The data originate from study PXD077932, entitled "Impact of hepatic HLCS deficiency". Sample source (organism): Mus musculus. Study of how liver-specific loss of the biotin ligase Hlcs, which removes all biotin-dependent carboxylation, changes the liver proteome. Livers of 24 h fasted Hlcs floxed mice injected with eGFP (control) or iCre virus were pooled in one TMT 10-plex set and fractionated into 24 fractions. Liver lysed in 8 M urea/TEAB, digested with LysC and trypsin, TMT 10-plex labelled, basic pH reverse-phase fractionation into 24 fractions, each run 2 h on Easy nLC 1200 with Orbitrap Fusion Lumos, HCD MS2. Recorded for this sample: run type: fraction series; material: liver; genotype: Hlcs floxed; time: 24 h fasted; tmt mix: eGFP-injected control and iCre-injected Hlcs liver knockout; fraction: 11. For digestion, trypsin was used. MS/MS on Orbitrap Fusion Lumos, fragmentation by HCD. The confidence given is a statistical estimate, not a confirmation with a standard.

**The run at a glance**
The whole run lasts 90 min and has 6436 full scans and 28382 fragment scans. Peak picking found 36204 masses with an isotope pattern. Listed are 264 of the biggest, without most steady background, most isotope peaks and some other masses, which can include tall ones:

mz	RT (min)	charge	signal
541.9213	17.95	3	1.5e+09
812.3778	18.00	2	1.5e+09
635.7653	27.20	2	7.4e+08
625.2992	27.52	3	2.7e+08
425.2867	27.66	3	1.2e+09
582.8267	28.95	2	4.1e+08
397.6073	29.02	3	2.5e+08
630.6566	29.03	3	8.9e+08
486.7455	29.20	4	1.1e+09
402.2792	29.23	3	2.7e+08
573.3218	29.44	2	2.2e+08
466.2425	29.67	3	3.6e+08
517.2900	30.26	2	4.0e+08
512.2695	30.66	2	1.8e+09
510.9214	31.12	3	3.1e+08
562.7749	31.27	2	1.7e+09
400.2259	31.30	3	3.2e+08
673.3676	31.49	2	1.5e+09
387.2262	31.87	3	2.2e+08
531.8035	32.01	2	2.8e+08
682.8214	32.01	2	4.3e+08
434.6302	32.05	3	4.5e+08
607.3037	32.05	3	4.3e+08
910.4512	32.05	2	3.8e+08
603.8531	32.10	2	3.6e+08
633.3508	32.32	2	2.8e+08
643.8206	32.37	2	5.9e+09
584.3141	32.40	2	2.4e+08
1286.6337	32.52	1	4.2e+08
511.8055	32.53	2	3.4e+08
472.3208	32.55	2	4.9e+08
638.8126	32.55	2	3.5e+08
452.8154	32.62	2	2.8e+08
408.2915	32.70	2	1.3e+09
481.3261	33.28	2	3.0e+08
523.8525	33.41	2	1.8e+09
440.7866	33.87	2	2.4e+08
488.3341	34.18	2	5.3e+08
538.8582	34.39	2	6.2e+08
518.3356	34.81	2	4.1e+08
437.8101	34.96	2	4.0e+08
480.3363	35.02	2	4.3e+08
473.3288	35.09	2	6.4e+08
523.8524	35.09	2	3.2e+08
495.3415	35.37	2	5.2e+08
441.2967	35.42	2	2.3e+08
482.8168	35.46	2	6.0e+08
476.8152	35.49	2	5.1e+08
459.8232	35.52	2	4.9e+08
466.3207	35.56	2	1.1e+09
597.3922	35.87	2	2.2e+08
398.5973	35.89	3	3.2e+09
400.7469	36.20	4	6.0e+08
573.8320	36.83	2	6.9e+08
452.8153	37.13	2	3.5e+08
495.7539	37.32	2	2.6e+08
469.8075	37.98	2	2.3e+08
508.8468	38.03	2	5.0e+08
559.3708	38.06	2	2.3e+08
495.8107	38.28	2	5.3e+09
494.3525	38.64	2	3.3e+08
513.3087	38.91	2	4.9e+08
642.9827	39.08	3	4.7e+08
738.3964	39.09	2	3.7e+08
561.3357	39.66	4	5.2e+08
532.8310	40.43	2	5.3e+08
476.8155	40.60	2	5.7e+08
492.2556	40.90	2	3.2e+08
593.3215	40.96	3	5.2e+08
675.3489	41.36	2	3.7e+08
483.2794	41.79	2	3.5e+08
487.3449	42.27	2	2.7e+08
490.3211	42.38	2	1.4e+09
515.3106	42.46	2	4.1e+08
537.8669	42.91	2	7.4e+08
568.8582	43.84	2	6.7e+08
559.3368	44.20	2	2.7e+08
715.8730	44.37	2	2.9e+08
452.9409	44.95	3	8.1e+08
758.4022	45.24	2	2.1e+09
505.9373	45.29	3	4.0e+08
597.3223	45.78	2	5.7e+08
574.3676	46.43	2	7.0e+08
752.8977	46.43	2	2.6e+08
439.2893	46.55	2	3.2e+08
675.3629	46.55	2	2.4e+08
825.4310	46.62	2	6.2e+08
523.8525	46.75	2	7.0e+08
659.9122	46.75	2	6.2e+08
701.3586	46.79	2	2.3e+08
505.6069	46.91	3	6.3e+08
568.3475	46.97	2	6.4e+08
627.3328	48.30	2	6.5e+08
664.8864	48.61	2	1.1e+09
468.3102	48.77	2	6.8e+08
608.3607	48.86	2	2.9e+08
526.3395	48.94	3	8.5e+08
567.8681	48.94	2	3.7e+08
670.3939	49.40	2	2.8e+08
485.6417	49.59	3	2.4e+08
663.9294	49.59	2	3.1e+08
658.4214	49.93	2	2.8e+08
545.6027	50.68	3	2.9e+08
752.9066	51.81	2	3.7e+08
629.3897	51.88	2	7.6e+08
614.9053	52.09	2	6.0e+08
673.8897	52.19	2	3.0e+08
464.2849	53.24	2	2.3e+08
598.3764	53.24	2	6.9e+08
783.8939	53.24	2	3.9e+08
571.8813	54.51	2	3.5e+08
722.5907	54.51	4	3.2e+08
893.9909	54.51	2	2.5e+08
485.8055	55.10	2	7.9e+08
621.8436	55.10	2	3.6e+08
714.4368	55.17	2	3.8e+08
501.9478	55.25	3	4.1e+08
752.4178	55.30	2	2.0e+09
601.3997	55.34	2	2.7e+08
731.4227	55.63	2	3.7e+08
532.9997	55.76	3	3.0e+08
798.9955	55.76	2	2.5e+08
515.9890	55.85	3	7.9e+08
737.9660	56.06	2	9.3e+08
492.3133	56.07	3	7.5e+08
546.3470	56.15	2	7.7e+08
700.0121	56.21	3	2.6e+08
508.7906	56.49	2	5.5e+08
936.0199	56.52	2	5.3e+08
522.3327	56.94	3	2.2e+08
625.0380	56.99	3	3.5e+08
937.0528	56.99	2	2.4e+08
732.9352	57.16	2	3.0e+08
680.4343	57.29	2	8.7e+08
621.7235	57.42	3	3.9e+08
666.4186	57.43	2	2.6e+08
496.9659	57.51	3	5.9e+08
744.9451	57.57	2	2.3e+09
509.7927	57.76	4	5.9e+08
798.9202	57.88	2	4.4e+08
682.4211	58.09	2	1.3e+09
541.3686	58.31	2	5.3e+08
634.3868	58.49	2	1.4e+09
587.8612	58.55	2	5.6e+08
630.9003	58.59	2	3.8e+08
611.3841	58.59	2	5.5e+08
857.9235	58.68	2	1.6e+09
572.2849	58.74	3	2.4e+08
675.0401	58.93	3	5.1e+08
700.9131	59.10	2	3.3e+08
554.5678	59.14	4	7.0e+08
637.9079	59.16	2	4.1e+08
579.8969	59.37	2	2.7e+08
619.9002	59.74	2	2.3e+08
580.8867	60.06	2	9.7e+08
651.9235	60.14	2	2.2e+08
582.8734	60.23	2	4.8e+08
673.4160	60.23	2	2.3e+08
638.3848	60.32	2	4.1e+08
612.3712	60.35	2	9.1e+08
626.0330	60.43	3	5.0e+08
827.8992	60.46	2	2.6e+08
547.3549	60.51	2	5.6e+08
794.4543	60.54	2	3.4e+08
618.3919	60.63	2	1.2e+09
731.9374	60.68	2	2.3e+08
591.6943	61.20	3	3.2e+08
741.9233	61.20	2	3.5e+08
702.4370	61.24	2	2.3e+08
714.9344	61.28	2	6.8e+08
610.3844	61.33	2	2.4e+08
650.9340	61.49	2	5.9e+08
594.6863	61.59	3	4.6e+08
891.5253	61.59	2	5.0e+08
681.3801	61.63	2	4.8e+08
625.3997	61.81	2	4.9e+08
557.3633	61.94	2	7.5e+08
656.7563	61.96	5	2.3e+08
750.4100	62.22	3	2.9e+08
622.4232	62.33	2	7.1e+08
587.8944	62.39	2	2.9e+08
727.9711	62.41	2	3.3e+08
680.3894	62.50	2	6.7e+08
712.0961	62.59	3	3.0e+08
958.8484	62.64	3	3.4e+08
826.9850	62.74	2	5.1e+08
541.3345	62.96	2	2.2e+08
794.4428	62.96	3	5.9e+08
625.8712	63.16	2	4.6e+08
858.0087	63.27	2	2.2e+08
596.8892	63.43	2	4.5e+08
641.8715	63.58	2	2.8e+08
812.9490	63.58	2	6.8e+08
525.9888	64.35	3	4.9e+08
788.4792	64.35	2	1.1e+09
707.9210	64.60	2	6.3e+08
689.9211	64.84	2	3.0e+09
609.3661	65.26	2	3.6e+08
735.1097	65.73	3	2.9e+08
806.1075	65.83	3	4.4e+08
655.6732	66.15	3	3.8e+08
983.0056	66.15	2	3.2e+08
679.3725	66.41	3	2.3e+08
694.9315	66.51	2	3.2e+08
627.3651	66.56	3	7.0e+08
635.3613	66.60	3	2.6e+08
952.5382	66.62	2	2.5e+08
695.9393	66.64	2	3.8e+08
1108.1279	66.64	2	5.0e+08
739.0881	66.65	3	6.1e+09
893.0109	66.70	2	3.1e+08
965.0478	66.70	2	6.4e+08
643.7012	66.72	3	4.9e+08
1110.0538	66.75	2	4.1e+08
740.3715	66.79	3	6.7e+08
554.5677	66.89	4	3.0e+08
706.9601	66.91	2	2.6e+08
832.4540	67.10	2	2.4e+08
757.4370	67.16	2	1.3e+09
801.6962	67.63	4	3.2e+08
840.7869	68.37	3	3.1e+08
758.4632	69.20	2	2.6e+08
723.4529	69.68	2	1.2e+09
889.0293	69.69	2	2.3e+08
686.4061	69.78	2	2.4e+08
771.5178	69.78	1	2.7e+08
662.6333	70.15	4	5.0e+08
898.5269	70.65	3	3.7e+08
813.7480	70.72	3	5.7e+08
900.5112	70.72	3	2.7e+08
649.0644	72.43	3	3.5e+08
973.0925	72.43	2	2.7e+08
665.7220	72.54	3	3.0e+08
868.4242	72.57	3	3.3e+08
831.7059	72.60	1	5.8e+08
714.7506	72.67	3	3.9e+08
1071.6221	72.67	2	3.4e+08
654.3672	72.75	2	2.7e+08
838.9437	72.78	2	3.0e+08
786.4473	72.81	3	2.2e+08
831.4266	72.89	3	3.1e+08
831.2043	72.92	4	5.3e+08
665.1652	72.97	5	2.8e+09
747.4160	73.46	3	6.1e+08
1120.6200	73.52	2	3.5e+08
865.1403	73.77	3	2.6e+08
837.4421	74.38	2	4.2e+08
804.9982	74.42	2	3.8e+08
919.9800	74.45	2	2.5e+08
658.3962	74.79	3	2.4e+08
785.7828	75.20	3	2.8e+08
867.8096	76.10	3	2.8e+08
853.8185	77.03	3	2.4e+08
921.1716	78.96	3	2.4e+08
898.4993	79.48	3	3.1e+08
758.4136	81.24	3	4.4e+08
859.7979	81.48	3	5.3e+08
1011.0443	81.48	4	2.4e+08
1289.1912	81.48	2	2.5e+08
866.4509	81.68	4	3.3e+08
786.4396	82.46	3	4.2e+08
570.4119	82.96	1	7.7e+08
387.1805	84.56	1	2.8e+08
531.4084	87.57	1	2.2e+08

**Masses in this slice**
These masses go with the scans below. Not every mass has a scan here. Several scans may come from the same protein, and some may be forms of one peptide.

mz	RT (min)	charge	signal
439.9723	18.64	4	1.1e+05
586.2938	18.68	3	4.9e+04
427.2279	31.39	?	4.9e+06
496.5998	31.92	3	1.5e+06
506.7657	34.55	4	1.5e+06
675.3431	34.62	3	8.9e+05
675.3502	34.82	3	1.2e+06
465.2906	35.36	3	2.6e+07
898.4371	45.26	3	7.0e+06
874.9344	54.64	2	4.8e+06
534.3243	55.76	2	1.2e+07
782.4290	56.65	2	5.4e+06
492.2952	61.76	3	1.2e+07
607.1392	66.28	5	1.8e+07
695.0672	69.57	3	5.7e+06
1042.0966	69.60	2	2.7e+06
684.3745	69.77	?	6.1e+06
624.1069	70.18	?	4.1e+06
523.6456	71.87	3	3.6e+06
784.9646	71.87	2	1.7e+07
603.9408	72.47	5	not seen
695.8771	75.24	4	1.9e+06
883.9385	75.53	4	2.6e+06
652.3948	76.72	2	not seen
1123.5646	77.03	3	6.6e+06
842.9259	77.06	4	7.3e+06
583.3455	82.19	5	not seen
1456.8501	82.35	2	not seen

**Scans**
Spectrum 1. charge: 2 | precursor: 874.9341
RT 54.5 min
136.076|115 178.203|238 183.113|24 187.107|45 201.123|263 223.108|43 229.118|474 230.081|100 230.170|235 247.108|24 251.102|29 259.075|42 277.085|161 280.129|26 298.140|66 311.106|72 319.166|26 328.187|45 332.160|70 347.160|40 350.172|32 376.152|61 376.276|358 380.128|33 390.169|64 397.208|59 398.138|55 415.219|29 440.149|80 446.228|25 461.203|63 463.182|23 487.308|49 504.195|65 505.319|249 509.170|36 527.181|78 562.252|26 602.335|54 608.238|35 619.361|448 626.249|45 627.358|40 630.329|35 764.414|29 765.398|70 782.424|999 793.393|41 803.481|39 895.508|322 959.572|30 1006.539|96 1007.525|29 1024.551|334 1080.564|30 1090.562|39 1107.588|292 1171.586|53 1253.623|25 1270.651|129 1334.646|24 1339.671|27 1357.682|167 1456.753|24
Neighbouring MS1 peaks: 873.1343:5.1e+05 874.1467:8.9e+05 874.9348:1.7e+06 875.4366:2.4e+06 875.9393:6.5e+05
Peak labels:
y1 +K[+229.1629]	376.276
y2 +E	505.319
y3 +N	619.361
y4 +Y	782.424
y5 +I	895.508
y6 +E	1024.551
y7 +M[+15.9949]	1171.586
y8 +Y	1334.646
b2 +VE	229.118
b3 +V	328.187
b4 +S	415.219
y2-H2O	487.308
y3-NH3	602.335
y4-H2O	764.414
y4-NH3	765.398
y6-H2O	1006.539
y6-NH3	1007.525
y7-CH4SO	1107.588
y8-CH4SO	1270.651
y9-CH4SO	1357.682
y10-CH4SO	1456.753
b4-H2O	397.208
a2	201.123
int(VS)	187.107
int(SY-CO)	223.108
int(SY)	251.102
int(M[+15.9949]E-H2O)	259.075
int(M[+15.9949]E)	277.085
int(YM[+15.9949])	311.106
int(VSY-H2O)	332.160
int(VSY)	350.172
int(SYM[+15.9949]-H2O)	380.128
int(M[+15.9949]EI)	390.169
int(SYM[+15.9949])	398.138
int(YM[+15.9949]E)	440.149
int(SYM[+15.9949]E)	527.181
imm(Y)	136.076
intact tag	230.170
Proposed sequence: VEVSYM[+15.9949]EIYNEK[+229.1629]
Probability: 0.99

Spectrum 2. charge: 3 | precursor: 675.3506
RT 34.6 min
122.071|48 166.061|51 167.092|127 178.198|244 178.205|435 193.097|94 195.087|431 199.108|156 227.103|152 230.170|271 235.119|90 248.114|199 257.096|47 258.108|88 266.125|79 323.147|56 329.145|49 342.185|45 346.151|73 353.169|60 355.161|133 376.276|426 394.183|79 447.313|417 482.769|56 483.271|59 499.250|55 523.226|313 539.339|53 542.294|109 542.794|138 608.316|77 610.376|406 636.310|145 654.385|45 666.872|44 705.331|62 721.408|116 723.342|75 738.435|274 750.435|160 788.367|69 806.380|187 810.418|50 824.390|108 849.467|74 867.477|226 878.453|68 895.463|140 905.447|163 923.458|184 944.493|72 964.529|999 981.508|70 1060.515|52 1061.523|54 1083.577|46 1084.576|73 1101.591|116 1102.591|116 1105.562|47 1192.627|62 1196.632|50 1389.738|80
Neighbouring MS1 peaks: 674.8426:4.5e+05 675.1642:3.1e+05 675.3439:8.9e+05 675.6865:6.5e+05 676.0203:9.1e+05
Peak labels:
y1 +K[+229.1629]	376.276
y2 +A	447.313
y3 +Y	610.376
y4 +Q	738.435
y5 +E	867.477
y6 +P	964.529
y6^2+	482.769
y7 +H	1101.591
b2 +HG	195.087
b3 +A	266.125
b4 +G	323.147
b5 +A	394.183
b6 +E	523.226
b7 +I	636.310
b8 +S	723.342
b9 +T	824.390
b10 +V	923.458
b11 +H	1060.515
y4-NH3	721.408
y5-H2O	849.467
y7-H2O	1083.577
y7-H2O^2+	542.294
b3-H2O	248.114
b8-H2O	705.331
b8-H2O^2+	353.169
b9-H2O	806.380
b10-H2O	905.447
a2	167.092
a7	608.316
a10	895.463
int(PE-CO)	199.108
int(PE)	227.103
int(HP)	235.119
int(EQ)	258.108
int(AGAE)	329.145
int(PEQ)	355.161
intact tag	230.170
y6^2+ isotope	483.271
y7-H2O^2+ isotope	542.794
b11 isotope	1061.523
y7 isotope	1102.591
Proposed sequence: HGAGAEISTVHPEQYAK[+229.1629]
Probability: 0.99

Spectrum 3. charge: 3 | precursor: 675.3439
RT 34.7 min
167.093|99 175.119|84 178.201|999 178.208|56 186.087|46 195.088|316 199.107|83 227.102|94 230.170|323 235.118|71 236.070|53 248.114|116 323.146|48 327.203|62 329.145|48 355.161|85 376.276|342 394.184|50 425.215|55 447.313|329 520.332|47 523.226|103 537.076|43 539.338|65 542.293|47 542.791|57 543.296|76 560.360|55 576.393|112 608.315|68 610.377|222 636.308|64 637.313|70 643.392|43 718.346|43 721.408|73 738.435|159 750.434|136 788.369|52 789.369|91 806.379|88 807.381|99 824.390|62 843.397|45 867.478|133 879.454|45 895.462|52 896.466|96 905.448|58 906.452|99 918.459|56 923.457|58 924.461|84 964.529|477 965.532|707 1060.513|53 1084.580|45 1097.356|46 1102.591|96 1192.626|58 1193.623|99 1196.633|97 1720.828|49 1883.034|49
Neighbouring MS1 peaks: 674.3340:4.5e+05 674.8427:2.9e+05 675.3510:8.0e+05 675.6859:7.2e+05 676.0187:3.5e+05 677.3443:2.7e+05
The same precursor as scan 2 and at about the same time. Recurring here: scan 2's b10, b11, y1, y2, y3, y4, y5 and y6.
Peak labels:
y1 +K[+229.1629]	376.276
y2 +A	447.313
y3 +Y	610.377
y4 +Q	738.435
y5 +E	867.478
y6 +P	964.529
b2 +HG	195.088
b4 +AG	323.146
b5 +A	394.184
b6 +E	523.226
b7 +I	636.308
b9 +ST	824.390
b10 +V	923.457
b11 +H	1060.513
b15^2+	789.369
y4-NH3	721.408
y7-H2O^2+	542.293
b3-H2O	248.114
b9-H2O	806.379
b10-H2O	905.448
a2	167.093
a7	608.315
a10	895.462
int(GAG)	186.087
int(AGAE)	329.145
int(PEQ)	355.161
int(STVH)	425.215
intact tag	230.170
y7-H2O^2+ isotope	542.791
y7-H2O^2+ 2nd isotope	543.296
Proposed sequence: HGAGAEISTVHPEQYAK[+229.1629]
Probability: 0.90

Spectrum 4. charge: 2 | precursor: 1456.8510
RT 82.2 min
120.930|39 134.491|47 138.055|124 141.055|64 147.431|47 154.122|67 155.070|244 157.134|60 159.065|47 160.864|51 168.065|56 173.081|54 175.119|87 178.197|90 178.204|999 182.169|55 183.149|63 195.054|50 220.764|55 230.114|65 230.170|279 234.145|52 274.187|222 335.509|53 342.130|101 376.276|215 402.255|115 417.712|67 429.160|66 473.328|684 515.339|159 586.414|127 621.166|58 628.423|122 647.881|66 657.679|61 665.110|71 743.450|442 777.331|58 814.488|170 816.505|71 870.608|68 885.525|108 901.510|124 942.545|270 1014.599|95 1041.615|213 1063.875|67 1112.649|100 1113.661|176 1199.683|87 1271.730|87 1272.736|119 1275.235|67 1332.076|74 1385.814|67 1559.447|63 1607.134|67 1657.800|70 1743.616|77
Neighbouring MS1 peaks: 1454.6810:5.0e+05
Peak labels:
y1 +K[+229.1629]	376.276
y2 +P	473.328
y3 +I	586.414
y5 +TE	816.505
y18^2+	1014.599
b2 +[+229.1629]-TA	402.255
b3 +L	515.339
b4 +L	628.423
b5 +D	743.450
b6 +A	814.488
b7 +A	885.525
b8 +G	942.545
b9 +V	1041.615
b10 +A	1112.649
b11 +S	1199.683
intact tag	230.170
Proposed sequence: [+229.1629]-TALLDAAGVASLLTTAEAVVTEIPK[+229.1629]
Probability: 0.99

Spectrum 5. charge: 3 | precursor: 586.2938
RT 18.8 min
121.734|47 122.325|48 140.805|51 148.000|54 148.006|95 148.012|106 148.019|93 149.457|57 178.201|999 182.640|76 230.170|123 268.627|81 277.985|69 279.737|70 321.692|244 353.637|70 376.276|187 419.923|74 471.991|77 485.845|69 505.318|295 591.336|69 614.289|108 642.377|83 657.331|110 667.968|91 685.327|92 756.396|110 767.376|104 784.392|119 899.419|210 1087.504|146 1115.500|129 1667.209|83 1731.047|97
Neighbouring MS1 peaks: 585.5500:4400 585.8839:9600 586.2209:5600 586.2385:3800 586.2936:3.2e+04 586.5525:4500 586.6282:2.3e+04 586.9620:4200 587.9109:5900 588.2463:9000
Peak labels:
y1 +K[+229.1629]	376.276
y2 +E	505.318
y3 +H	642.377
y3^2+	321.692
b5	614.289
b6 +A	685.327
b7 +V	784.392
b8 +D	899.419
b10 +SE	1115.500
a6	657.331
a7	756.396
a10	1087.504
intact tag	230.170
Proposed sequence: DREVNAVDSEHEK[+229.1629]
Probability: 0.99

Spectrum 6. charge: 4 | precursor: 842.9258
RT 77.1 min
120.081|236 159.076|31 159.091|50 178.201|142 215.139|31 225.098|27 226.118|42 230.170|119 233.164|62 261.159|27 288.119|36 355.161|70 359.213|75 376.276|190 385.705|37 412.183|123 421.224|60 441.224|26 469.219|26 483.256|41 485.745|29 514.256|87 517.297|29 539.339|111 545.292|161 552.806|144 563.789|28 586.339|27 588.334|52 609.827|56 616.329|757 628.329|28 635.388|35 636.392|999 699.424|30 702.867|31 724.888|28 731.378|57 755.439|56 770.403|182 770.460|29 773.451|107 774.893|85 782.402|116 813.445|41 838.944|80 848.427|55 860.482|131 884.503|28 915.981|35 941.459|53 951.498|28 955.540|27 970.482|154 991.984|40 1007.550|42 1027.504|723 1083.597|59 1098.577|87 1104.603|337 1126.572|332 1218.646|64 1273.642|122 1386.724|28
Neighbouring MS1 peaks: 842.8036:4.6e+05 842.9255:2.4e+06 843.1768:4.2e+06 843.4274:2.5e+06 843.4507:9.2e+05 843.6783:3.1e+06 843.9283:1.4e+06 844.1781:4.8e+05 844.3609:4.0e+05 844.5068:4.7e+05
Peak labels:
y1 +K[+229.1629]	376.276
y2 +Y	539.339
y3 +P	636.392
y4 +H	773.451
y5 +S	860.482
y6 +F	1007.550
y7 +P	1104.603
y7^2+	552.806
y8 +N	1218.646
y8^2+	609.827
y9^2+ +W	702.867
y10^2+ +G	731.378
y11^2+ +S	774.893
y12^2+ +F	848.427
y14^2+ +GE	941.459
y15^2+ +T	991.984
b1 +[+229.1629]-E	359.213
b2 +W	545.292
b3 +A	616.329
b5 +PG	770.403
b7 +AE	970.482
b8 +G	1027.504
b9 +V	1126.572
b10 +F	1273.642
b11 +L	1386.724
y4-H2O	755.439
a2	517.297
a3	588.334
a9	1098.577
int(TG)	159.076
int(LT)	215.139
int(SH)	225.098
int(APG)	226.118
int(FL-CO)	233.164
int(FL)	261.159
int(TGE)	288.119
int(PGAE)	355.161
int(PGAEG)	412.183
int(PFSH)	469.219
imm(F)	120.081
imm(W)	159.091
intact tag	230.170
Proposed sequence: [+229.1629]-EWAPGAEGVFLTGEFSGWNPFSHPYK[+229.1629]
Probability: 0.99

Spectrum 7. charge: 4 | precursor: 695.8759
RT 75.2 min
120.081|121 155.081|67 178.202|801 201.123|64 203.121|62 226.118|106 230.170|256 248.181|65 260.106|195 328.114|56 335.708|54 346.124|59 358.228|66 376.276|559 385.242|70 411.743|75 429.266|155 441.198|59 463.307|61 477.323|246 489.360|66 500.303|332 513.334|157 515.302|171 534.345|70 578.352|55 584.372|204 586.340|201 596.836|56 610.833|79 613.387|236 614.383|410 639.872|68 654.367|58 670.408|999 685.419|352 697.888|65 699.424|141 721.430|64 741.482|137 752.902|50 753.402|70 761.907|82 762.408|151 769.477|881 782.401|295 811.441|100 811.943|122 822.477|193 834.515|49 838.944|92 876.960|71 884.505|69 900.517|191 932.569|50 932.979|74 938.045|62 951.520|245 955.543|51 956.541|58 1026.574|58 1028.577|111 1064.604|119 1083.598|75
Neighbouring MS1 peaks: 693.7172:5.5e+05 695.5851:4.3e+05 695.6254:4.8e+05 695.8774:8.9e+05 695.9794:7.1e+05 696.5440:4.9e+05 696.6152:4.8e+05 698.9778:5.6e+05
Peak labels:
y1 +K[+229.1629]	376.276
y2 +T	477.323
y3 +H	614.383
y4 +A	685.419
y5 +H	822.477
y5^2+	411.743
y6 +E	951.520
y7 +I	1064.604
y9^2+ +TL	639.872
y11^2+ +ED	761.907
y12^2+ +V	811.441
y13^2+ +M	876.960
b1 +[+229.1629]-Q	358.228
b2 +A	429.266
b3 +A	500.303
b4 +L	613.387
b5 +G	670.408
b6 +V	769.477
b7 +M	900.517
b8 +Q	1028.577
y11-H2O^2+	752.902
a6	741.482
int(MQ)	260.106
int(EDT-H2O)	328.114
int(EDT)	346.124
intact tag	230.170
y11-H2O^2+ isotope	753.402
y11^2+ isotope	762.408
y12^2+ isotope	811.943
Proposed sequence: [+229.1629]-QAALGVMQMVEDTLIEHAHTK[+229.1629]
Probability: 0.99

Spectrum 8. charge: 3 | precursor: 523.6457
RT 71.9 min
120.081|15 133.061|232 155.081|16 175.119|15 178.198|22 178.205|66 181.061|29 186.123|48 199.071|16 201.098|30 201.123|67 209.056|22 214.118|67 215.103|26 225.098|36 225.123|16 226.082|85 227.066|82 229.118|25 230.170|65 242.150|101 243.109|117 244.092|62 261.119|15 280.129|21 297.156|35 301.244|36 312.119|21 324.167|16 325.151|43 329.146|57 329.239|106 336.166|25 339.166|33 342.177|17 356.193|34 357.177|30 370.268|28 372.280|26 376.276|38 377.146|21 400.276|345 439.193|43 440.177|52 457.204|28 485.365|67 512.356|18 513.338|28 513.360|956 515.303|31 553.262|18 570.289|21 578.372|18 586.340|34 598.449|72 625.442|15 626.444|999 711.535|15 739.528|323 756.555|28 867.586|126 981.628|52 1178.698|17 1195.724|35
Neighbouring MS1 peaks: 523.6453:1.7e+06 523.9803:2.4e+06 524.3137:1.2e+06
Peak labels:
y1 +N	133.061
y2 +Q	261.119
b1 +[+229.1629]-V	329.239
b2 +A	400.276
b3 +L	513.360
b4 +I	626.444
b5 +L	739.528
b6 +Q	867.586
b7 +N	981.628
b9 +VD	1195.724
y2-H2O	243.109
y2-NH3	244.092
y3-H2O	356.193
y3-NH3	357.177
y5-H2O	570.289
b9-NH3	1178.698
a1	301.244
a2	372.280
a3	485.365
a4	598.449
a5	711.535
int(NV-CO)	186.123
int(DL-CO)	201.123
int(NV)	214.118
int(VD)	215.103
int(DL)	229.118
int(LQ)	242.150
int(NVD)	329.146
int(QNV)	342.177
int(QNVD)	457.204
intact tag	230.170
Proposed sequence: [+229.1629]-VALILQNVDLQN
Probability: 0.99

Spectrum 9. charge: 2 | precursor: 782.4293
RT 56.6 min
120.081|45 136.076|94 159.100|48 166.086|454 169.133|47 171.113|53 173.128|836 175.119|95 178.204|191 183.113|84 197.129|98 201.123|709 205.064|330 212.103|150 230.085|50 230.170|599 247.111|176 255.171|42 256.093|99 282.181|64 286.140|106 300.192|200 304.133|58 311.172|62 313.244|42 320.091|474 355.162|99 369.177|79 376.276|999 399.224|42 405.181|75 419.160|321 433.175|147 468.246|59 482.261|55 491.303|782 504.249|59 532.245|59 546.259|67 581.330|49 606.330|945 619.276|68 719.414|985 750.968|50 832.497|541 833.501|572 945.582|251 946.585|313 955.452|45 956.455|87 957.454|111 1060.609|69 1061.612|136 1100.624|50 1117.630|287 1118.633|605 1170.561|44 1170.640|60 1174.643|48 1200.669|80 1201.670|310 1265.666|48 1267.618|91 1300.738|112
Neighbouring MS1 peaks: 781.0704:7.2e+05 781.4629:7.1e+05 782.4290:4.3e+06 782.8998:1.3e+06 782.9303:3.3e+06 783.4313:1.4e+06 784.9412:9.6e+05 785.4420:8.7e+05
Peak labels:
y1 +K[+229.1629]	376.276
y2 +D	491.303
y3 +D	606.330
y4 +I	719.414
y5 +L	832.497
y6 +L	945.582
y7 +D	1060.609
y8 +G	1117.630
b2 +TV	201.123
b3 +V	300.192
b5 +M[+15.9949]G	504.249
b6 +D	619.276
y9-CH4SO	1200.669
b2-H2O	183.113
b3-H2O	282.181
b11-H2O	1170.561
a2	173.128
int(M[+15.9949]G)	205.064
int(VM[+15.9949])	247.111
int(GDL)	286.140
int(VM[+15.9949]G)	304.133
int(M[+15.9949]GD)	320.091
int(GDLL)	399.224
int(VM[+15.9949]GD)	419.160
int(M[+15.9949]GDL)	433.175
intact tag	230.170
y5 isotope	833.501
Proposed sequence: TVVM[+15.9949]GDLLIDDK[+229.1629]
Probability: 0.99

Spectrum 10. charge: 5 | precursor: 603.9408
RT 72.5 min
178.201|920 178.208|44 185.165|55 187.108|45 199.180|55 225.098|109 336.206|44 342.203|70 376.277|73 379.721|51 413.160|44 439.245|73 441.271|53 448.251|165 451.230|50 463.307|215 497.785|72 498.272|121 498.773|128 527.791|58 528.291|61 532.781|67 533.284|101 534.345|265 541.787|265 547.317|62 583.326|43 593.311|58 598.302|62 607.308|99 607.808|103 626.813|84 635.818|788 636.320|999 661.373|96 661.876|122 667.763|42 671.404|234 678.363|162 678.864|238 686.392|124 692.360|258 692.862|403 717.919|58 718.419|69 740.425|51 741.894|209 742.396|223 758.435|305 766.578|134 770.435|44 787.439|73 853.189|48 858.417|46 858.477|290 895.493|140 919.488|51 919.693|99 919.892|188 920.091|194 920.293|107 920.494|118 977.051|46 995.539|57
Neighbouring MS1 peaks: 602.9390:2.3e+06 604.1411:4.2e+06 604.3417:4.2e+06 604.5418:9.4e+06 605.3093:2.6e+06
Peak labels:
y1 +K[+229.1629]	376.277
y2 +S	463.307
y3 +A	534.345
y4 +H	671.404
y4^2+	336.206
y5 +S	758.435
y5^2+	379.721
y6 +H	895.493
y6^2+	448.251
y7^2+ +V	497.785
y8^2+ +V	547.317
y10^2+ +LD	661.373
y11^2+ +L	717.919
b4	686.392
b5 +T	787.439
b6 +A	858.477
b7 +H	995.539
b7^2+	498.272
b8^2+ +S	541.787
b9^2+ +M	607.308
b10^2+ +G	635.818
b11^2+ +I	692.360
b12^2+ +V	741.894
y5-H2O	740.425
y6-H2O^2+	439.245
b8-H2O^2+	532.781
b9-H2O^2+	598.302
b10-H2O^2+	626.813
int(HS)	225.098
int(LLD)	342.203
int(HSMG)	413.160
int(VLLD)	441.271
int(DVVH)	451.230
b7^2+ isotope	498.773
b9^2+ isotope	607.808
b10^2+ isotope	636.320
y10^2+ isotope	661.876
b11^2+ isotope	692.862
y11^2+ isotope	718.419
b12^2+ isotope	742.396
Proposed sequence: [+229.1629]-ELVDTAHSMGIVVLLDVVHSHASK[+229.1629]
Probability: 0.99

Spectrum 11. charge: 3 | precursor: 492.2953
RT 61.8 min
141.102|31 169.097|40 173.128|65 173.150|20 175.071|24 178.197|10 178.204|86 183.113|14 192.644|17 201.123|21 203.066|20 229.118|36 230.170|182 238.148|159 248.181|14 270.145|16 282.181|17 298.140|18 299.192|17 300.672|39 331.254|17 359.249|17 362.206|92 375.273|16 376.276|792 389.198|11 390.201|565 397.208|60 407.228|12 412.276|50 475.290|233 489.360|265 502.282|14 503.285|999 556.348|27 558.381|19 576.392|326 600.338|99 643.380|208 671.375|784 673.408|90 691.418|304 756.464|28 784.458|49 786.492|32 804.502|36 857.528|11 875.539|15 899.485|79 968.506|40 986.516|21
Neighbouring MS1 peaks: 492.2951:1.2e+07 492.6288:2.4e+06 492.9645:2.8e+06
Peak labels:
y1 +K[+229.1629]	376.276
y2 +L	489.360
y3 +S	576.392
y4 +D	691.418
y5 +L	804.502
y6 +A	875.539
b1 +[+229.1629]-C[+57.0215]	390.201
b2 +I	503.285
b3 +P	600.338
b4 +A	671.375
b5 +L	784.458
b6 +D	899.485
b7 +S	986.516
y1-NH3	359.249
y3-H2O	558.381
y4-H2O	673.408
y5-H2O	786.492
y6-H2O	857.528
b7-H2O	968.506
a1	362.206
a2	475.290
a4	643.380
a5	756.464
int(PA-CO)	141.102
int(PA)	169.097
int(SL-CO)	173.128
int(DS-CO)	175.071
int(SL-H2O)	183.113
int(SL)	201.123
int(DS)	203.066
int(LD)	229.118
int(IPA)	282.181
int(PALD)	397.208
intact tag	230.170
Proposed sequence: [+229.1629]-C[+57.0215]IPALDSLK[+229.1629]
Probability: 0.99

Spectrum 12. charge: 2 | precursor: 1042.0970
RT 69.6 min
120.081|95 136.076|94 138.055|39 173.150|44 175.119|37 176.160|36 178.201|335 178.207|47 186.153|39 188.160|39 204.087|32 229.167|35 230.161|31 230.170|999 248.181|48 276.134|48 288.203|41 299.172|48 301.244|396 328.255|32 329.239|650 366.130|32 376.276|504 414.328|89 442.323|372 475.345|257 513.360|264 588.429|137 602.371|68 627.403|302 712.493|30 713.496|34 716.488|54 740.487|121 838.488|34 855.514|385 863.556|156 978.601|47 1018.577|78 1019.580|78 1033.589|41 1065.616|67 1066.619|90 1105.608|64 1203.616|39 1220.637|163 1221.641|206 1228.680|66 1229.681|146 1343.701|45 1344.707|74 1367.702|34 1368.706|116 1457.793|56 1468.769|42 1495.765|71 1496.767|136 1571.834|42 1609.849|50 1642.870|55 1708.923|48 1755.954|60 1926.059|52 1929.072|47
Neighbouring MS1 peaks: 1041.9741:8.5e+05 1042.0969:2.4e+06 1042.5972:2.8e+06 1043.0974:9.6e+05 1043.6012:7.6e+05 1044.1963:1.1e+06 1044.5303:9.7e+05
Peak labels:
y1 +K[+229.1629]	376.276
y2 +V	475.345
y3 +I	588.429
y4 +Q	716.488
y5 +F	863.556
y7 +SD	1065.616
y8 +Y	1228.680
y9 +D	1343.701
b1 +[+229.1629]-V	329.239
b2 +I	442.323
b3 +A	513.360
b4 +N	627.403
b5 +L	740.487
b6 +D	855.514
b7 +Y	1018.577
b8 +S	1105.608
b9 +D	1220.637
b10 +F	1367.702
b11 +Q	1495.765
b6-NH3	838.488
b9-NH3	1203.616
a1	301.244
a2	414.328
a5	712.493
precursor-NH3^2+	1033.589
int(FQ)	276.134
int(IAN)	299.172
int(DYS)	366.130
imm(F)	120.081
imm(Y)	136.076
intact tag	230.170
b7 isotope	1019.580
y7 isotope	1066.619
b9 isotope	1221.641
y9 isotope	1344.707
Proposed sequence: [+229.1629]-VIANLDYSDFQIVK[+229.1629]
Probability: 0.99

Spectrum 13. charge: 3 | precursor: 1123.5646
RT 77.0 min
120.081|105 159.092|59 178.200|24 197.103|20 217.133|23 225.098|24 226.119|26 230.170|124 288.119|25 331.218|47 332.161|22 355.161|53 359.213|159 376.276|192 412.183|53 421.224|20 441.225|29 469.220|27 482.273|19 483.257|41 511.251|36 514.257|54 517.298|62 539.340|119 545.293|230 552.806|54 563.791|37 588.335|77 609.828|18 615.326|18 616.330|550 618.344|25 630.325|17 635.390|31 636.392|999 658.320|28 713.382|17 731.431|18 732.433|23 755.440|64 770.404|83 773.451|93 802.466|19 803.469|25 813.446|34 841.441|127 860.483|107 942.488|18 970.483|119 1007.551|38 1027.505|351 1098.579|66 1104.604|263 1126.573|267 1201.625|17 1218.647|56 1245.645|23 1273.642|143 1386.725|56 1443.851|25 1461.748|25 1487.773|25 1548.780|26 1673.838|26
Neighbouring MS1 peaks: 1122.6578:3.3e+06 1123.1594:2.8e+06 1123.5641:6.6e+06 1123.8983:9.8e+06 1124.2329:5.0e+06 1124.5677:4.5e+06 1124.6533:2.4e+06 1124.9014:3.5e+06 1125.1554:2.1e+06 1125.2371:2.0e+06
The same neutral mass as scan 6, at another charge and at about the same time. The peaks in common include that scan's y3, y4, y5, y6, y7, y7^2+, y8 and y8^2+.
Peak labels:
y1 +K[+229.1629]	376.276
y2 +Y	539.340
y3 +P	636.392
y4 +H	773.451
y5 +S	860.483
y6 +F	1007.551
y7 +P	1104.604
y7^2+	552.806
y8 +N	1218.647
y8^2+	609.828
y10 +GW	1461.748
y11 +S	1548.780
b1 +[+229.1629]-E	359.213
b2 +W	545.293
b3 +A	616.330
b4 +P	713.382
b5 +G	770.404
b6 +A	841.441
b7 +E	970.483
b8 +G	1027.505
b9 +V	1126.573
b10 +F	1273.642
b11 +L	1386.725
b12 +T	1487.773
b14 +GE	1673.838
y4-H2O	755.440
y8-NH3	1201.625
a1	331.218
a2	517.298
a3	588.335
a6	813.446
a7	942.488
a9	1098.579
a10	1245.645
int(SH-CO)	197.103
int(SH)	225.098
int(APG)	226.119
int(TGE)	288.119
int(PFS)	332.161
int(PGAE)	355.161
int(PGAEG)	412.183
int(PFSH)	469.220
int(PGAEGV)	511.251
imm(F)	120.081
imm(W)	159.092
intact tag	230.170
Proposed sequence: [+229.1629]-EWAPGAEGVFLTGEFSGWNPFSHPYK[+229.1629]
Probability: 0.99

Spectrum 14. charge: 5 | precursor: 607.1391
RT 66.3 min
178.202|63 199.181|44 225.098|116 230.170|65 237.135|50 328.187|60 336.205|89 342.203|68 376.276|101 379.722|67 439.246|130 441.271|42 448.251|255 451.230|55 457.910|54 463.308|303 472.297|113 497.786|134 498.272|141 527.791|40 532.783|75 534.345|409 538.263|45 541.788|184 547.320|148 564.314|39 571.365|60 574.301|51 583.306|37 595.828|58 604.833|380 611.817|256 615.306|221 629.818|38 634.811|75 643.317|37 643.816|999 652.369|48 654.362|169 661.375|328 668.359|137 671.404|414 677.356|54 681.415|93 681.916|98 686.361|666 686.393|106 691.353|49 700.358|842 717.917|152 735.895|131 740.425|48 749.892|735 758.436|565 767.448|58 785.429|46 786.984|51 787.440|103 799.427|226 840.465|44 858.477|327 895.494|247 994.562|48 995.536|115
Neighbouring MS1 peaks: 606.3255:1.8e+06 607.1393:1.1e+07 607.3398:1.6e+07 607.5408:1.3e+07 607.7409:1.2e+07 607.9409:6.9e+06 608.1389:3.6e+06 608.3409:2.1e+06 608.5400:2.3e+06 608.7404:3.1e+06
Relative to scan 10, the neutral mass is about 15.99 Da heavier. Shared peaks include that scan's y5, y5^2+, y6, y6^2+, y7^2+, y8^2+, y10^2+ and y11^2+. Shifted by that mass, divided by the ion's charge: that scan's b9^2+ to 615.306, b10^2+ to 643.816, b11^2+ to 700.358, b12^2+ to 749.892.
Peak labels:
y1 +K[+229.1629]	376.276
y2 +S	463.308
y3 +A	534.345
y4 +H	671.404
y4^2+	336.205
y5 +S	758.436
y5^2+	379.722
y6 +H	895.494
y6^2+	448.251
y7 +V	994.562
y7^2+	497.786
y8^2+ +V	547.320
y9^2+ +D	604.833
y10^2+ +L	661.375
y11^2+ +L	717.917
y12^2+ +V	767.448
b2 +[+229.1629]-EL	472.297
b3 +V	571.365
b4 +D	686.393
b5 +T	787.440
b6 +A	858.477
b7 +H	995.536
b7^2+	498.272
b8^2+ +S	541.788
b9^2+ +M[+15.9949]	615.306
b10^2+ +G	643.816
b11^2+ +I	700.358
b12^2+ +V	749.892
b13^2+ +V	799.427
y5-H2O	740.425
y6-H2O^2+	439.246
y9-H2O^2+	595.828
y10-H2O^2+	652.369
b6-H2O	840.465
b8-H2O^2+	532.783
b10-H2O^2+	634.811
b11-H2O^2+	691.353
int(HS)	225.098
int(VH)	237.135
int(LVD)	328.187
int(LLD)	342.203
int(VLLD)	441.271
int(DVVH)	451.230
intact tag	230.170
Proposed sequence: [+229.1629]-ELVDTAHSM[+15.9949]GIVVLLDVVHSHASK[+229.1629]
Probability: 0.99

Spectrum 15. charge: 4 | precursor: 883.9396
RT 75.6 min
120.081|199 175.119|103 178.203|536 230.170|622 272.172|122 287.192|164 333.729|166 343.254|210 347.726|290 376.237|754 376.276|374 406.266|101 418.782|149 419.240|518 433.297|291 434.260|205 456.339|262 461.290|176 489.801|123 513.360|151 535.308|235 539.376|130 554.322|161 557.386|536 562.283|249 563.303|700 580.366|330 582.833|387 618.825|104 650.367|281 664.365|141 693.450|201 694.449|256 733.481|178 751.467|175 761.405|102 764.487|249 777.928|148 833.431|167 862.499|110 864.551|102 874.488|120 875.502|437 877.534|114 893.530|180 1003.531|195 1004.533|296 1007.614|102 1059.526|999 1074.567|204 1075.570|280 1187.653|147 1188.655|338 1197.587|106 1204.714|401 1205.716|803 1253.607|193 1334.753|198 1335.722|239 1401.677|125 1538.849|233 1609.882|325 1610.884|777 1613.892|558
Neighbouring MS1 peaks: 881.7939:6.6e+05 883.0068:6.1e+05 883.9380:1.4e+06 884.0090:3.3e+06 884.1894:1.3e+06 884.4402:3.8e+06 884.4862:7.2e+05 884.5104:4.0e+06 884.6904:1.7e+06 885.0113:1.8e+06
Peak labels:
y1 +R	175.119
y2 +P	272.172
y3 +F	419.240
y6 +WLD	833.431
y8 +PE	1059.526
y10 +GH	1253.607
b1 +[+229.1629]-L	343.254
b2 +I	456.339
b3 +T	557.386
b4 +H	694.449
b4^2+	347.726
b5 +G	751.467
b5^2+	376.237
b6 +L	864.551
b7^2+ +G	461.290
b8^2+ +G	489.801
b9^2+ +E	554.322
b10^2+ +G	582.833
b11^2+ +Y	664.365
b13^2+ +LN	777.928
b3-H2O	539.376
imm(F)	120.081
intact tag	230.170
Proposed sequence: [+229.1629]-LITHGLGGEGYLNFMGNEFGHPEWLDFPR
Probability: 0.99
Looks chimeric with: [+229.1629]-GFEPTLEALFGK[+229.1629] (2+), giving y1 376.276, y2 433.297, b2 434.260, b3 563.303, y3 580.366, y4 693.450, b5 761.405, y5 764.487, b6 874.488, y6 893.530, b7 1003.531, b8 1074.567, b9 1187.653, y9 1204.714

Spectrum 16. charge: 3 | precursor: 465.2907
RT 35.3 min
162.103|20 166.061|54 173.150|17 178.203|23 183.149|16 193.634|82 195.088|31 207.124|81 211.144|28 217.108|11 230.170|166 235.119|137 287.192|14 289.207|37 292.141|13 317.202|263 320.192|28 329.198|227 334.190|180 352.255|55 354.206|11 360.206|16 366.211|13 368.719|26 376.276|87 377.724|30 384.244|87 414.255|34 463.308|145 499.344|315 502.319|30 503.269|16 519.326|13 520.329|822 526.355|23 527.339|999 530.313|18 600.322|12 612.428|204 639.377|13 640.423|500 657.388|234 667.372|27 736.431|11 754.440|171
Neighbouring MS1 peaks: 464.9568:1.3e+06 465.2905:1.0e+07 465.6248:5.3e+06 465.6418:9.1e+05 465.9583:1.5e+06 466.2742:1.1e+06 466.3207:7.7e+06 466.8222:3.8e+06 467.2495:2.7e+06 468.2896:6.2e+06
Peak labels:
y1 +K[+229.1629]	376.276
y2 +S	463.308
y3 +G	520.329
y4 +H	657.388
y4^2+	329.198
y5 +P	754.440
y5^2+	377.724
b1 +[+229.1629]-S	317.202
b2 +P	414.255
b3 +L	527.339
b4 +I	640.423
y3-H2O	502.319
y4-H2O	639.377
y4-H2O^2+	320.192
y5-H2O	736.431
y5-H2O^2+	368.719
a1	289.207
a3	499.344
a4	612.428
int(PL-CO)	183.149
int(HG)	195.088
int(PH-CO)	207.124
int(PL)	211.144
int(PH)	235.119
int(PHG)	292.141
intact tag	230.170
Proposed sequence: [+229.1629]-SPLIPHGSK[+229.1629]
Probability: 0.99

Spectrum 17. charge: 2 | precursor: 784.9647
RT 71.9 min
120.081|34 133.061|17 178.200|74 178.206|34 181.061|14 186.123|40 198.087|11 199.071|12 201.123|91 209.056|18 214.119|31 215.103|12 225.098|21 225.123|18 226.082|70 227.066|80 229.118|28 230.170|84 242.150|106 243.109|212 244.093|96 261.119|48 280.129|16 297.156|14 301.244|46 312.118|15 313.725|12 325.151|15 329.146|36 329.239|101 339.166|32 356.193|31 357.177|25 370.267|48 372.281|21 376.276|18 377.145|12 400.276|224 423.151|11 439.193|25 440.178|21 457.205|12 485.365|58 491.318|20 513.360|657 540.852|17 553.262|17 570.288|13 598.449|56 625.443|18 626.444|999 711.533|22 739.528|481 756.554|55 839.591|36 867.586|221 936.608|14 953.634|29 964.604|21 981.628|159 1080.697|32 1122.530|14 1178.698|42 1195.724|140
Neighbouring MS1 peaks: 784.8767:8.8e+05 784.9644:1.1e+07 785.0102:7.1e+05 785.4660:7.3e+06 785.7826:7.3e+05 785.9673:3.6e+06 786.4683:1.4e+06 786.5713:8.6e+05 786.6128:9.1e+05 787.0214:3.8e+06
The same neutral mass as scan 8, at another charge and at about the same time. Recurring here: scan 8's b3, b4, b5, b6, b7, b9, y1 and y2.
Peak labels:
y1 +N	133.061
y2 +Q	261.119
b1 +[+229.1629]-V	329.239
b2 +A	400.276
b3 +L	513.360
b4 +I	626.444
b5 +L	739.528
b6 +Q	867.586
b7 +N	981.628
b8 +V	1080.697
b9 +D	1195.724
y2-H2O	243.109
y2-NH3	244.093
y3-H2O	356.193
y3-NH3	357.177
y5-H2O	570.288
b7-NH3	964.604
b9-NH3	1178.698
a1	301.244
a2	372.281
a3	485.365
a4	598.449
a5	711.533
a6	839.591
a7	953.634
int(NV-CO)	186.123
int(DL-CO)	201.123
int(NV)	214.119
int(VD)	215.103
int(DL)	229.118
int(LQ)	242.150
int(NVD)	329.146
int(QNVD)	457.205
intact tag	230.170
Proposed sequence: [+229.1629]-VALILQNVDLQN
Probability: 0.99

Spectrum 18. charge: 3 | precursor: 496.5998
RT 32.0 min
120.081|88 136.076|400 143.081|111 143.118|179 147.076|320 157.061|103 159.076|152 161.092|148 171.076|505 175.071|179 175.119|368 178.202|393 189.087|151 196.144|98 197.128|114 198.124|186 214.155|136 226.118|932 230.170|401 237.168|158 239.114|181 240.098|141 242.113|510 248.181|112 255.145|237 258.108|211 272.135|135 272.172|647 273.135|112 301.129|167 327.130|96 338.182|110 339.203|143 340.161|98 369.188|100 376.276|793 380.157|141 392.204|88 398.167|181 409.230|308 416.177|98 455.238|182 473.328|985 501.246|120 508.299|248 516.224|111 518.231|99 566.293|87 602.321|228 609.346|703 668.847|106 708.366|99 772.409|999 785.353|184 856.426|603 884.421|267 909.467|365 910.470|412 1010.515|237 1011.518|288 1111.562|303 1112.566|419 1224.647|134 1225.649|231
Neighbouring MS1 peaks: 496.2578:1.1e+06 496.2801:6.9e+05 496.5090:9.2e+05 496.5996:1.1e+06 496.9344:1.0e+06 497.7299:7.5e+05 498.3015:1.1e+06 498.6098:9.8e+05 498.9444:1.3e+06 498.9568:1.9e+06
Peak labels:
y1 +K[+229.1629]	376.276
y2 +P	473.328
y2^2+	237.168
y9^2+	602.321
b9	785.353
b10 +V	884.421
a10	856.426
intact tag	230.170
Proposed sequence: GGGIGDRDGVMPK[+229.1629]
Probability: 0.80

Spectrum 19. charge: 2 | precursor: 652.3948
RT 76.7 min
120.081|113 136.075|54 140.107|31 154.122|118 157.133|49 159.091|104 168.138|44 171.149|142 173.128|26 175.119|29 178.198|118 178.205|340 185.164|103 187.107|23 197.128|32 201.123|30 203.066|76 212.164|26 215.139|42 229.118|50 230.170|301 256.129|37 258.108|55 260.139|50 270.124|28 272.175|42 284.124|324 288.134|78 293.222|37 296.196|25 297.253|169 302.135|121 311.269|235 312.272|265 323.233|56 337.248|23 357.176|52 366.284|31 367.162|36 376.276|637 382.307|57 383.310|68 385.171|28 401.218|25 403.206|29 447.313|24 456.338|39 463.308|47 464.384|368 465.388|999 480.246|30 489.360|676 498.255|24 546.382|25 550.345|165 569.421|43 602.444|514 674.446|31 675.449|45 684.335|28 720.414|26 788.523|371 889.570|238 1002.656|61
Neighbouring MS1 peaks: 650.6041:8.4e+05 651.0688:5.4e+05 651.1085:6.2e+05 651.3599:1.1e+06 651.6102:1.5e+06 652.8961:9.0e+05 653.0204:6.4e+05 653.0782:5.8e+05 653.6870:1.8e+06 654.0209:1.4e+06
Peak labels:
y1 +K[+229.1629]	376.276
y2 +L	489.360
y3 +L	602.444
y4 +W	788.523
y5 +T	889.570
y6 +L	1002.656
b2 +DS	203.066
b3 +V	302.135
b3-H2O	284.124
b5-H2O	498.255
b6-H2O	684.335
int(LTW)	401.218
imm(W)	159.091
intact tag	230.170
Proposed sequence: DSVLTWLLK[+229.1629]
Probability: 0.99

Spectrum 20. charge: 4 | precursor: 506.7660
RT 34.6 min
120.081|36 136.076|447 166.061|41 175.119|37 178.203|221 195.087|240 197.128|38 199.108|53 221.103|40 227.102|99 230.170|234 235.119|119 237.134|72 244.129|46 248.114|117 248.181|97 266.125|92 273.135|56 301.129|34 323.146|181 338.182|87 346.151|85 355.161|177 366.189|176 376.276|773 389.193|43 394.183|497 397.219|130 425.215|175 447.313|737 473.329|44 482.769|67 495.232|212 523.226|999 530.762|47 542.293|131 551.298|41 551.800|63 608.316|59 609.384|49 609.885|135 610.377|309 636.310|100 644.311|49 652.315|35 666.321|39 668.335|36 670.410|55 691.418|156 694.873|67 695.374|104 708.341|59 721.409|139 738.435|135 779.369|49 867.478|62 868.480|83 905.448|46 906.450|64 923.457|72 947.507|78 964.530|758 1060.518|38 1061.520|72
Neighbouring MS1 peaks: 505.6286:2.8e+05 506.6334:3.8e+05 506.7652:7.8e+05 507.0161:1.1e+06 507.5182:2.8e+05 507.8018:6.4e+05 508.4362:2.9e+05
Same neutral mass as scan 2, at another charge and at about the same time. Shared peaks include scan 2's b11, y1, y2, y3, y4, y5, y6 and y6^2+.
Peak labels:
y1 +K[+229.1629]	376.276
y2 +A	447.313
y3 +Y	610.377
y4 +Q	738.435
y5 +E	867.478
y6 +P	964.530
y6^2+	482.769
y7^2+ +H	551.298
y10^2+ +STV	694.873
b2 +HG	195.087
b3 +A	266.125
b4 +G	323.146
b5 +A	394.183
b6 +E	523.226
b7 +I	636.310
b10 +STV	923.457
b11 +H	1060.518
b11^2+	530.762
y4-NH3	721.409
y6-NH3	947.507
y7-H2O^2+	542.293
b3-H2O	248.114
b10-H2O	905.448
a5	366.189
a6	495.232
a7	608.316
int(PE-CO)	199.108
int(PE)	227.102
int(HP)	235.119
int(VH)	237.134
int(TVH)	338.182
int(PEQ)	355.161
int(STVH)	425.215
imm(Y)	136.076
intact tag	230.170
y10^2+ isotope	695.374
Proposed sequence: HGAGAEISTVHPEQYAK[+229.1629]
Probability: 0.99

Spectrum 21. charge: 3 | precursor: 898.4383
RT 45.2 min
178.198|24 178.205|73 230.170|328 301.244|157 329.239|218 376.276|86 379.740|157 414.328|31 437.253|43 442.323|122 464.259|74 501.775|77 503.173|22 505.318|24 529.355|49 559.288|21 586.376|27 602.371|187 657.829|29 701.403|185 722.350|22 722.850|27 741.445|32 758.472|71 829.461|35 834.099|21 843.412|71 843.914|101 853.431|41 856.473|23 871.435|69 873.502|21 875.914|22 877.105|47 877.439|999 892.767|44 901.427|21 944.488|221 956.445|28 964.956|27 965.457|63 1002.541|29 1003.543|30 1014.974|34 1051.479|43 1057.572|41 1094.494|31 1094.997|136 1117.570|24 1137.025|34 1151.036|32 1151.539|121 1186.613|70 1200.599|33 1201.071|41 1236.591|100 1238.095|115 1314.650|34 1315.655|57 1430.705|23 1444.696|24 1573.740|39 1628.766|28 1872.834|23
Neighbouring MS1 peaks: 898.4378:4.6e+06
Peak labels:
y1 +K[+229.1629]	376.276
y2 +E	505.318
y3 +P	602.371
y4 +R	758.472
y4^2+	379.740
y5 +D	873.502
y5^2+	437.253
y6 +E	1002.541
y6^2+	501.775
y7 +D	1117.570
y7^2+	559.288
b1 +[+229.1629]-V	329.239
b2 +I	442.323
b3 +S	529.355
b4 +G	586.376
b5 +D	701.403
b6 +Q	829.461
b7 +D	944.488
b8 +L	1057.572
b9 +E	1186.613
b10 +E	1315.655
b17^2+	1094.997
y4-NH3	741.445
y5-NH3	856.473
y8-CH4SO	1200.599
y9-CH4SO	1314.650
a1	301.244
a2	414.328
precursor-CH4SO^3+	877.105
precursor-NH3^3+	892.767
intact tag	230.170
y6 isotope	1003.543
Proposed sequence: [+229.1629]-VISGDQDLEENM[+15.9949]DEDRPEK[+229.1629]
Probability: 0.99

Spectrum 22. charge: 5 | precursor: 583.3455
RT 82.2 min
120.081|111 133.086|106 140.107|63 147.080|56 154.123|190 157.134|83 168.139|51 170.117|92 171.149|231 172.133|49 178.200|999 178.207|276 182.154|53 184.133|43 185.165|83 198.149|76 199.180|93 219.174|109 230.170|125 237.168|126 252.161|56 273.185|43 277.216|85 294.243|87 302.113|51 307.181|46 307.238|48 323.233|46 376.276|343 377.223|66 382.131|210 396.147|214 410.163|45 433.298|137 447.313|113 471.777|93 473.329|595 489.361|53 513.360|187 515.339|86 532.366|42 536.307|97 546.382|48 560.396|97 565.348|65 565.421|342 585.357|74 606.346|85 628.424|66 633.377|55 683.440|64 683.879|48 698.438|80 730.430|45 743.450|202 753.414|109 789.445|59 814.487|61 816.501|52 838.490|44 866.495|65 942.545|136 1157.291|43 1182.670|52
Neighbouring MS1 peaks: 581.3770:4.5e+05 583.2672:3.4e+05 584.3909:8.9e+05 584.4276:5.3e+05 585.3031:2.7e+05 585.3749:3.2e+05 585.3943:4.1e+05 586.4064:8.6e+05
The same neutral mass as scan 4, at another charge and at about the same time. The peaks in common include scan 4's b3, b4, b5, b6, b8, y1, y2 and y5.
Peak labels:
y1 +K[+229.1629]	376.276
y2 +P	473.329
y2^2+	237.168
y5 +TEI	816.501
b3 +[+229.1629]-TAL	515.339
b4 +L	628.424
b5 +D	743.450
b6 +A	814.487
b8 +AG	942.545
intact tag	230.170
Proposed sequence: [+229.1629]-TALLDAAGVASLLTTAEAVVTEIPK[+229.1629]
Probability: 0.90

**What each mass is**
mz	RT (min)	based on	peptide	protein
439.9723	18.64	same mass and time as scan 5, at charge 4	DREVNAVDSEHEK[+229.1629]	Ide
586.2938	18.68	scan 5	DREVNAVDSEHEK[+229.1629]	Ide
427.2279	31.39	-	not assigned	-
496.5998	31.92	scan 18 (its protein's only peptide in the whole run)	GGGIGDRDGVMPK[+229.1629] (uncertain)	Alas1, if the peptide is right (rests on one peptide)
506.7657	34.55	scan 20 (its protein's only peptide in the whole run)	HGAGAEISTVHPEQYAK[+229.1629]	Pip4k2c (rests on one peptide)
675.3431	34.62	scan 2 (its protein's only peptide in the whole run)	HGAGAEISTVHPEQYAK[+229.1629]	Pip4k2c (rests on one peptide)
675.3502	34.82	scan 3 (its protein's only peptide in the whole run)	HGAGAEISTVHPEQYAK[+229.1629]	Pip4k2c (rests on one peptide)
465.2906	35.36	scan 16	[+229.1629]-SPLIPHGSK[+229.1629]	Gbe1
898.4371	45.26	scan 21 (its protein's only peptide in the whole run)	[+229.1629]-VISGDQDLEENM[+15.9949]DEDRPEK[+229.1629]	Nudcd1 (rests on one peptide)
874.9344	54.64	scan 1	VEVSYM[+15.9949]EIYNEK[+229.1629]	Kif13b
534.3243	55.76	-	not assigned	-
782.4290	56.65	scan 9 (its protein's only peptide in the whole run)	TVVM[+15.9949]GDLLIDDK[+229.1629]	Nt5c (rests on one peptide)
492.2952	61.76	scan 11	[+229.1629]-C[+57.0215]IPALDSLK[+229.1629]	Hspd1
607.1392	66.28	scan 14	[+229.1629]-ELVDTAHSM[+15.9949]GIVVLLDVVHSHASK[+229.1629]	Gbe1
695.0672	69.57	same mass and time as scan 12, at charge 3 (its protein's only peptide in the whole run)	[+229.1629]-VIANLDYSDFQIVK[+229.1629]	Acyp1 (rests on one peptide)
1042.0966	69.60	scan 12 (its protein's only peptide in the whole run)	[+229.1629]-VIANLDYSDFQIVK[+229.1629]	Acyp1 (rests on one peptide)
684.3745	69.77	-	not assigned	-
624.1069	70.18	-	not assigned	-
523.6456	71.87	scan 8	[+229.1629]-VALILQNVDLQN	Gbe1
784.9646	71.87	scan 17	[+229.1629]-VALILQNVDLQN	Gbe1
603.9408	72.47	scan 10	[+229.1629]-ELVDTAHSMGIVVLLDVVHSHASK[+229.1629]	Gbe1
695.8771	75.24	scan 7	[+229.1629]-QAALGVMQMVEDTLIEHAHTK[+229.1629]	Ide
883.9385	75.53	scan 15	[+229.1629]-LITHGLGGEGYLNFMGNEFGHPEWLDFPR	Gbe1
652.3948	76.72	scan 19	DSVLTWLLK[+229.1629]	Kif13b (or a close relative)
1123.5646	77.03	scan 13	[+229.1629]-EWAPGAEGVFLTGEFSGWNPFSHPYK[+229.1629]	Gbe1
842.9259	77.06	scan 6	[+229.1629]-EWAPGAEGVFLTGEFSGWNPFSHPYK[+229.1629]	Gbe1
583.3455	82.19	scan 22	[+229.1629]-TALLDAAGVASLLTTAEAVVTEIPK[+229.1629]	Hspd1
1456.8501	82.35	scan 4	[+229.1629]-TALLDAAGVASLLTTAEAVVTEIPK[+229.1629]	Hspd1

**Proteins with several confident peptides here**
- Scans 1 and 19: 2 peptides of Kinesin family member 13B (Kif13b, A0A286YCV9). These scans cover residues 146-157 and 307-315 of its 1847 residues. 1 of the peptides could also come from a close relative.
- Scans 4, 11 and 22: 2 peptides of 60 kDa heat shock protein, mitochondrial (Hspd1, P63038). These scans cover residues 447-455 and 527-551 of its 573 residues.
- Scans 5 and 7: 2 peptides of Insulin-degrading enzyme (Ide, Q9JHR7). These scans cover residues 180-192 and 736-756 of its 1019 residues.
- Scans 6, 8, 10, 13, 14, 15, 16 and 17: 5 peptides of 1,4-alpha-glucan-branching enzyme (Gbe1, Q9D6Y9). These scans cover residues 90-115, 133-141, 271-294, 525-553 and 691-702 of its 702 residues.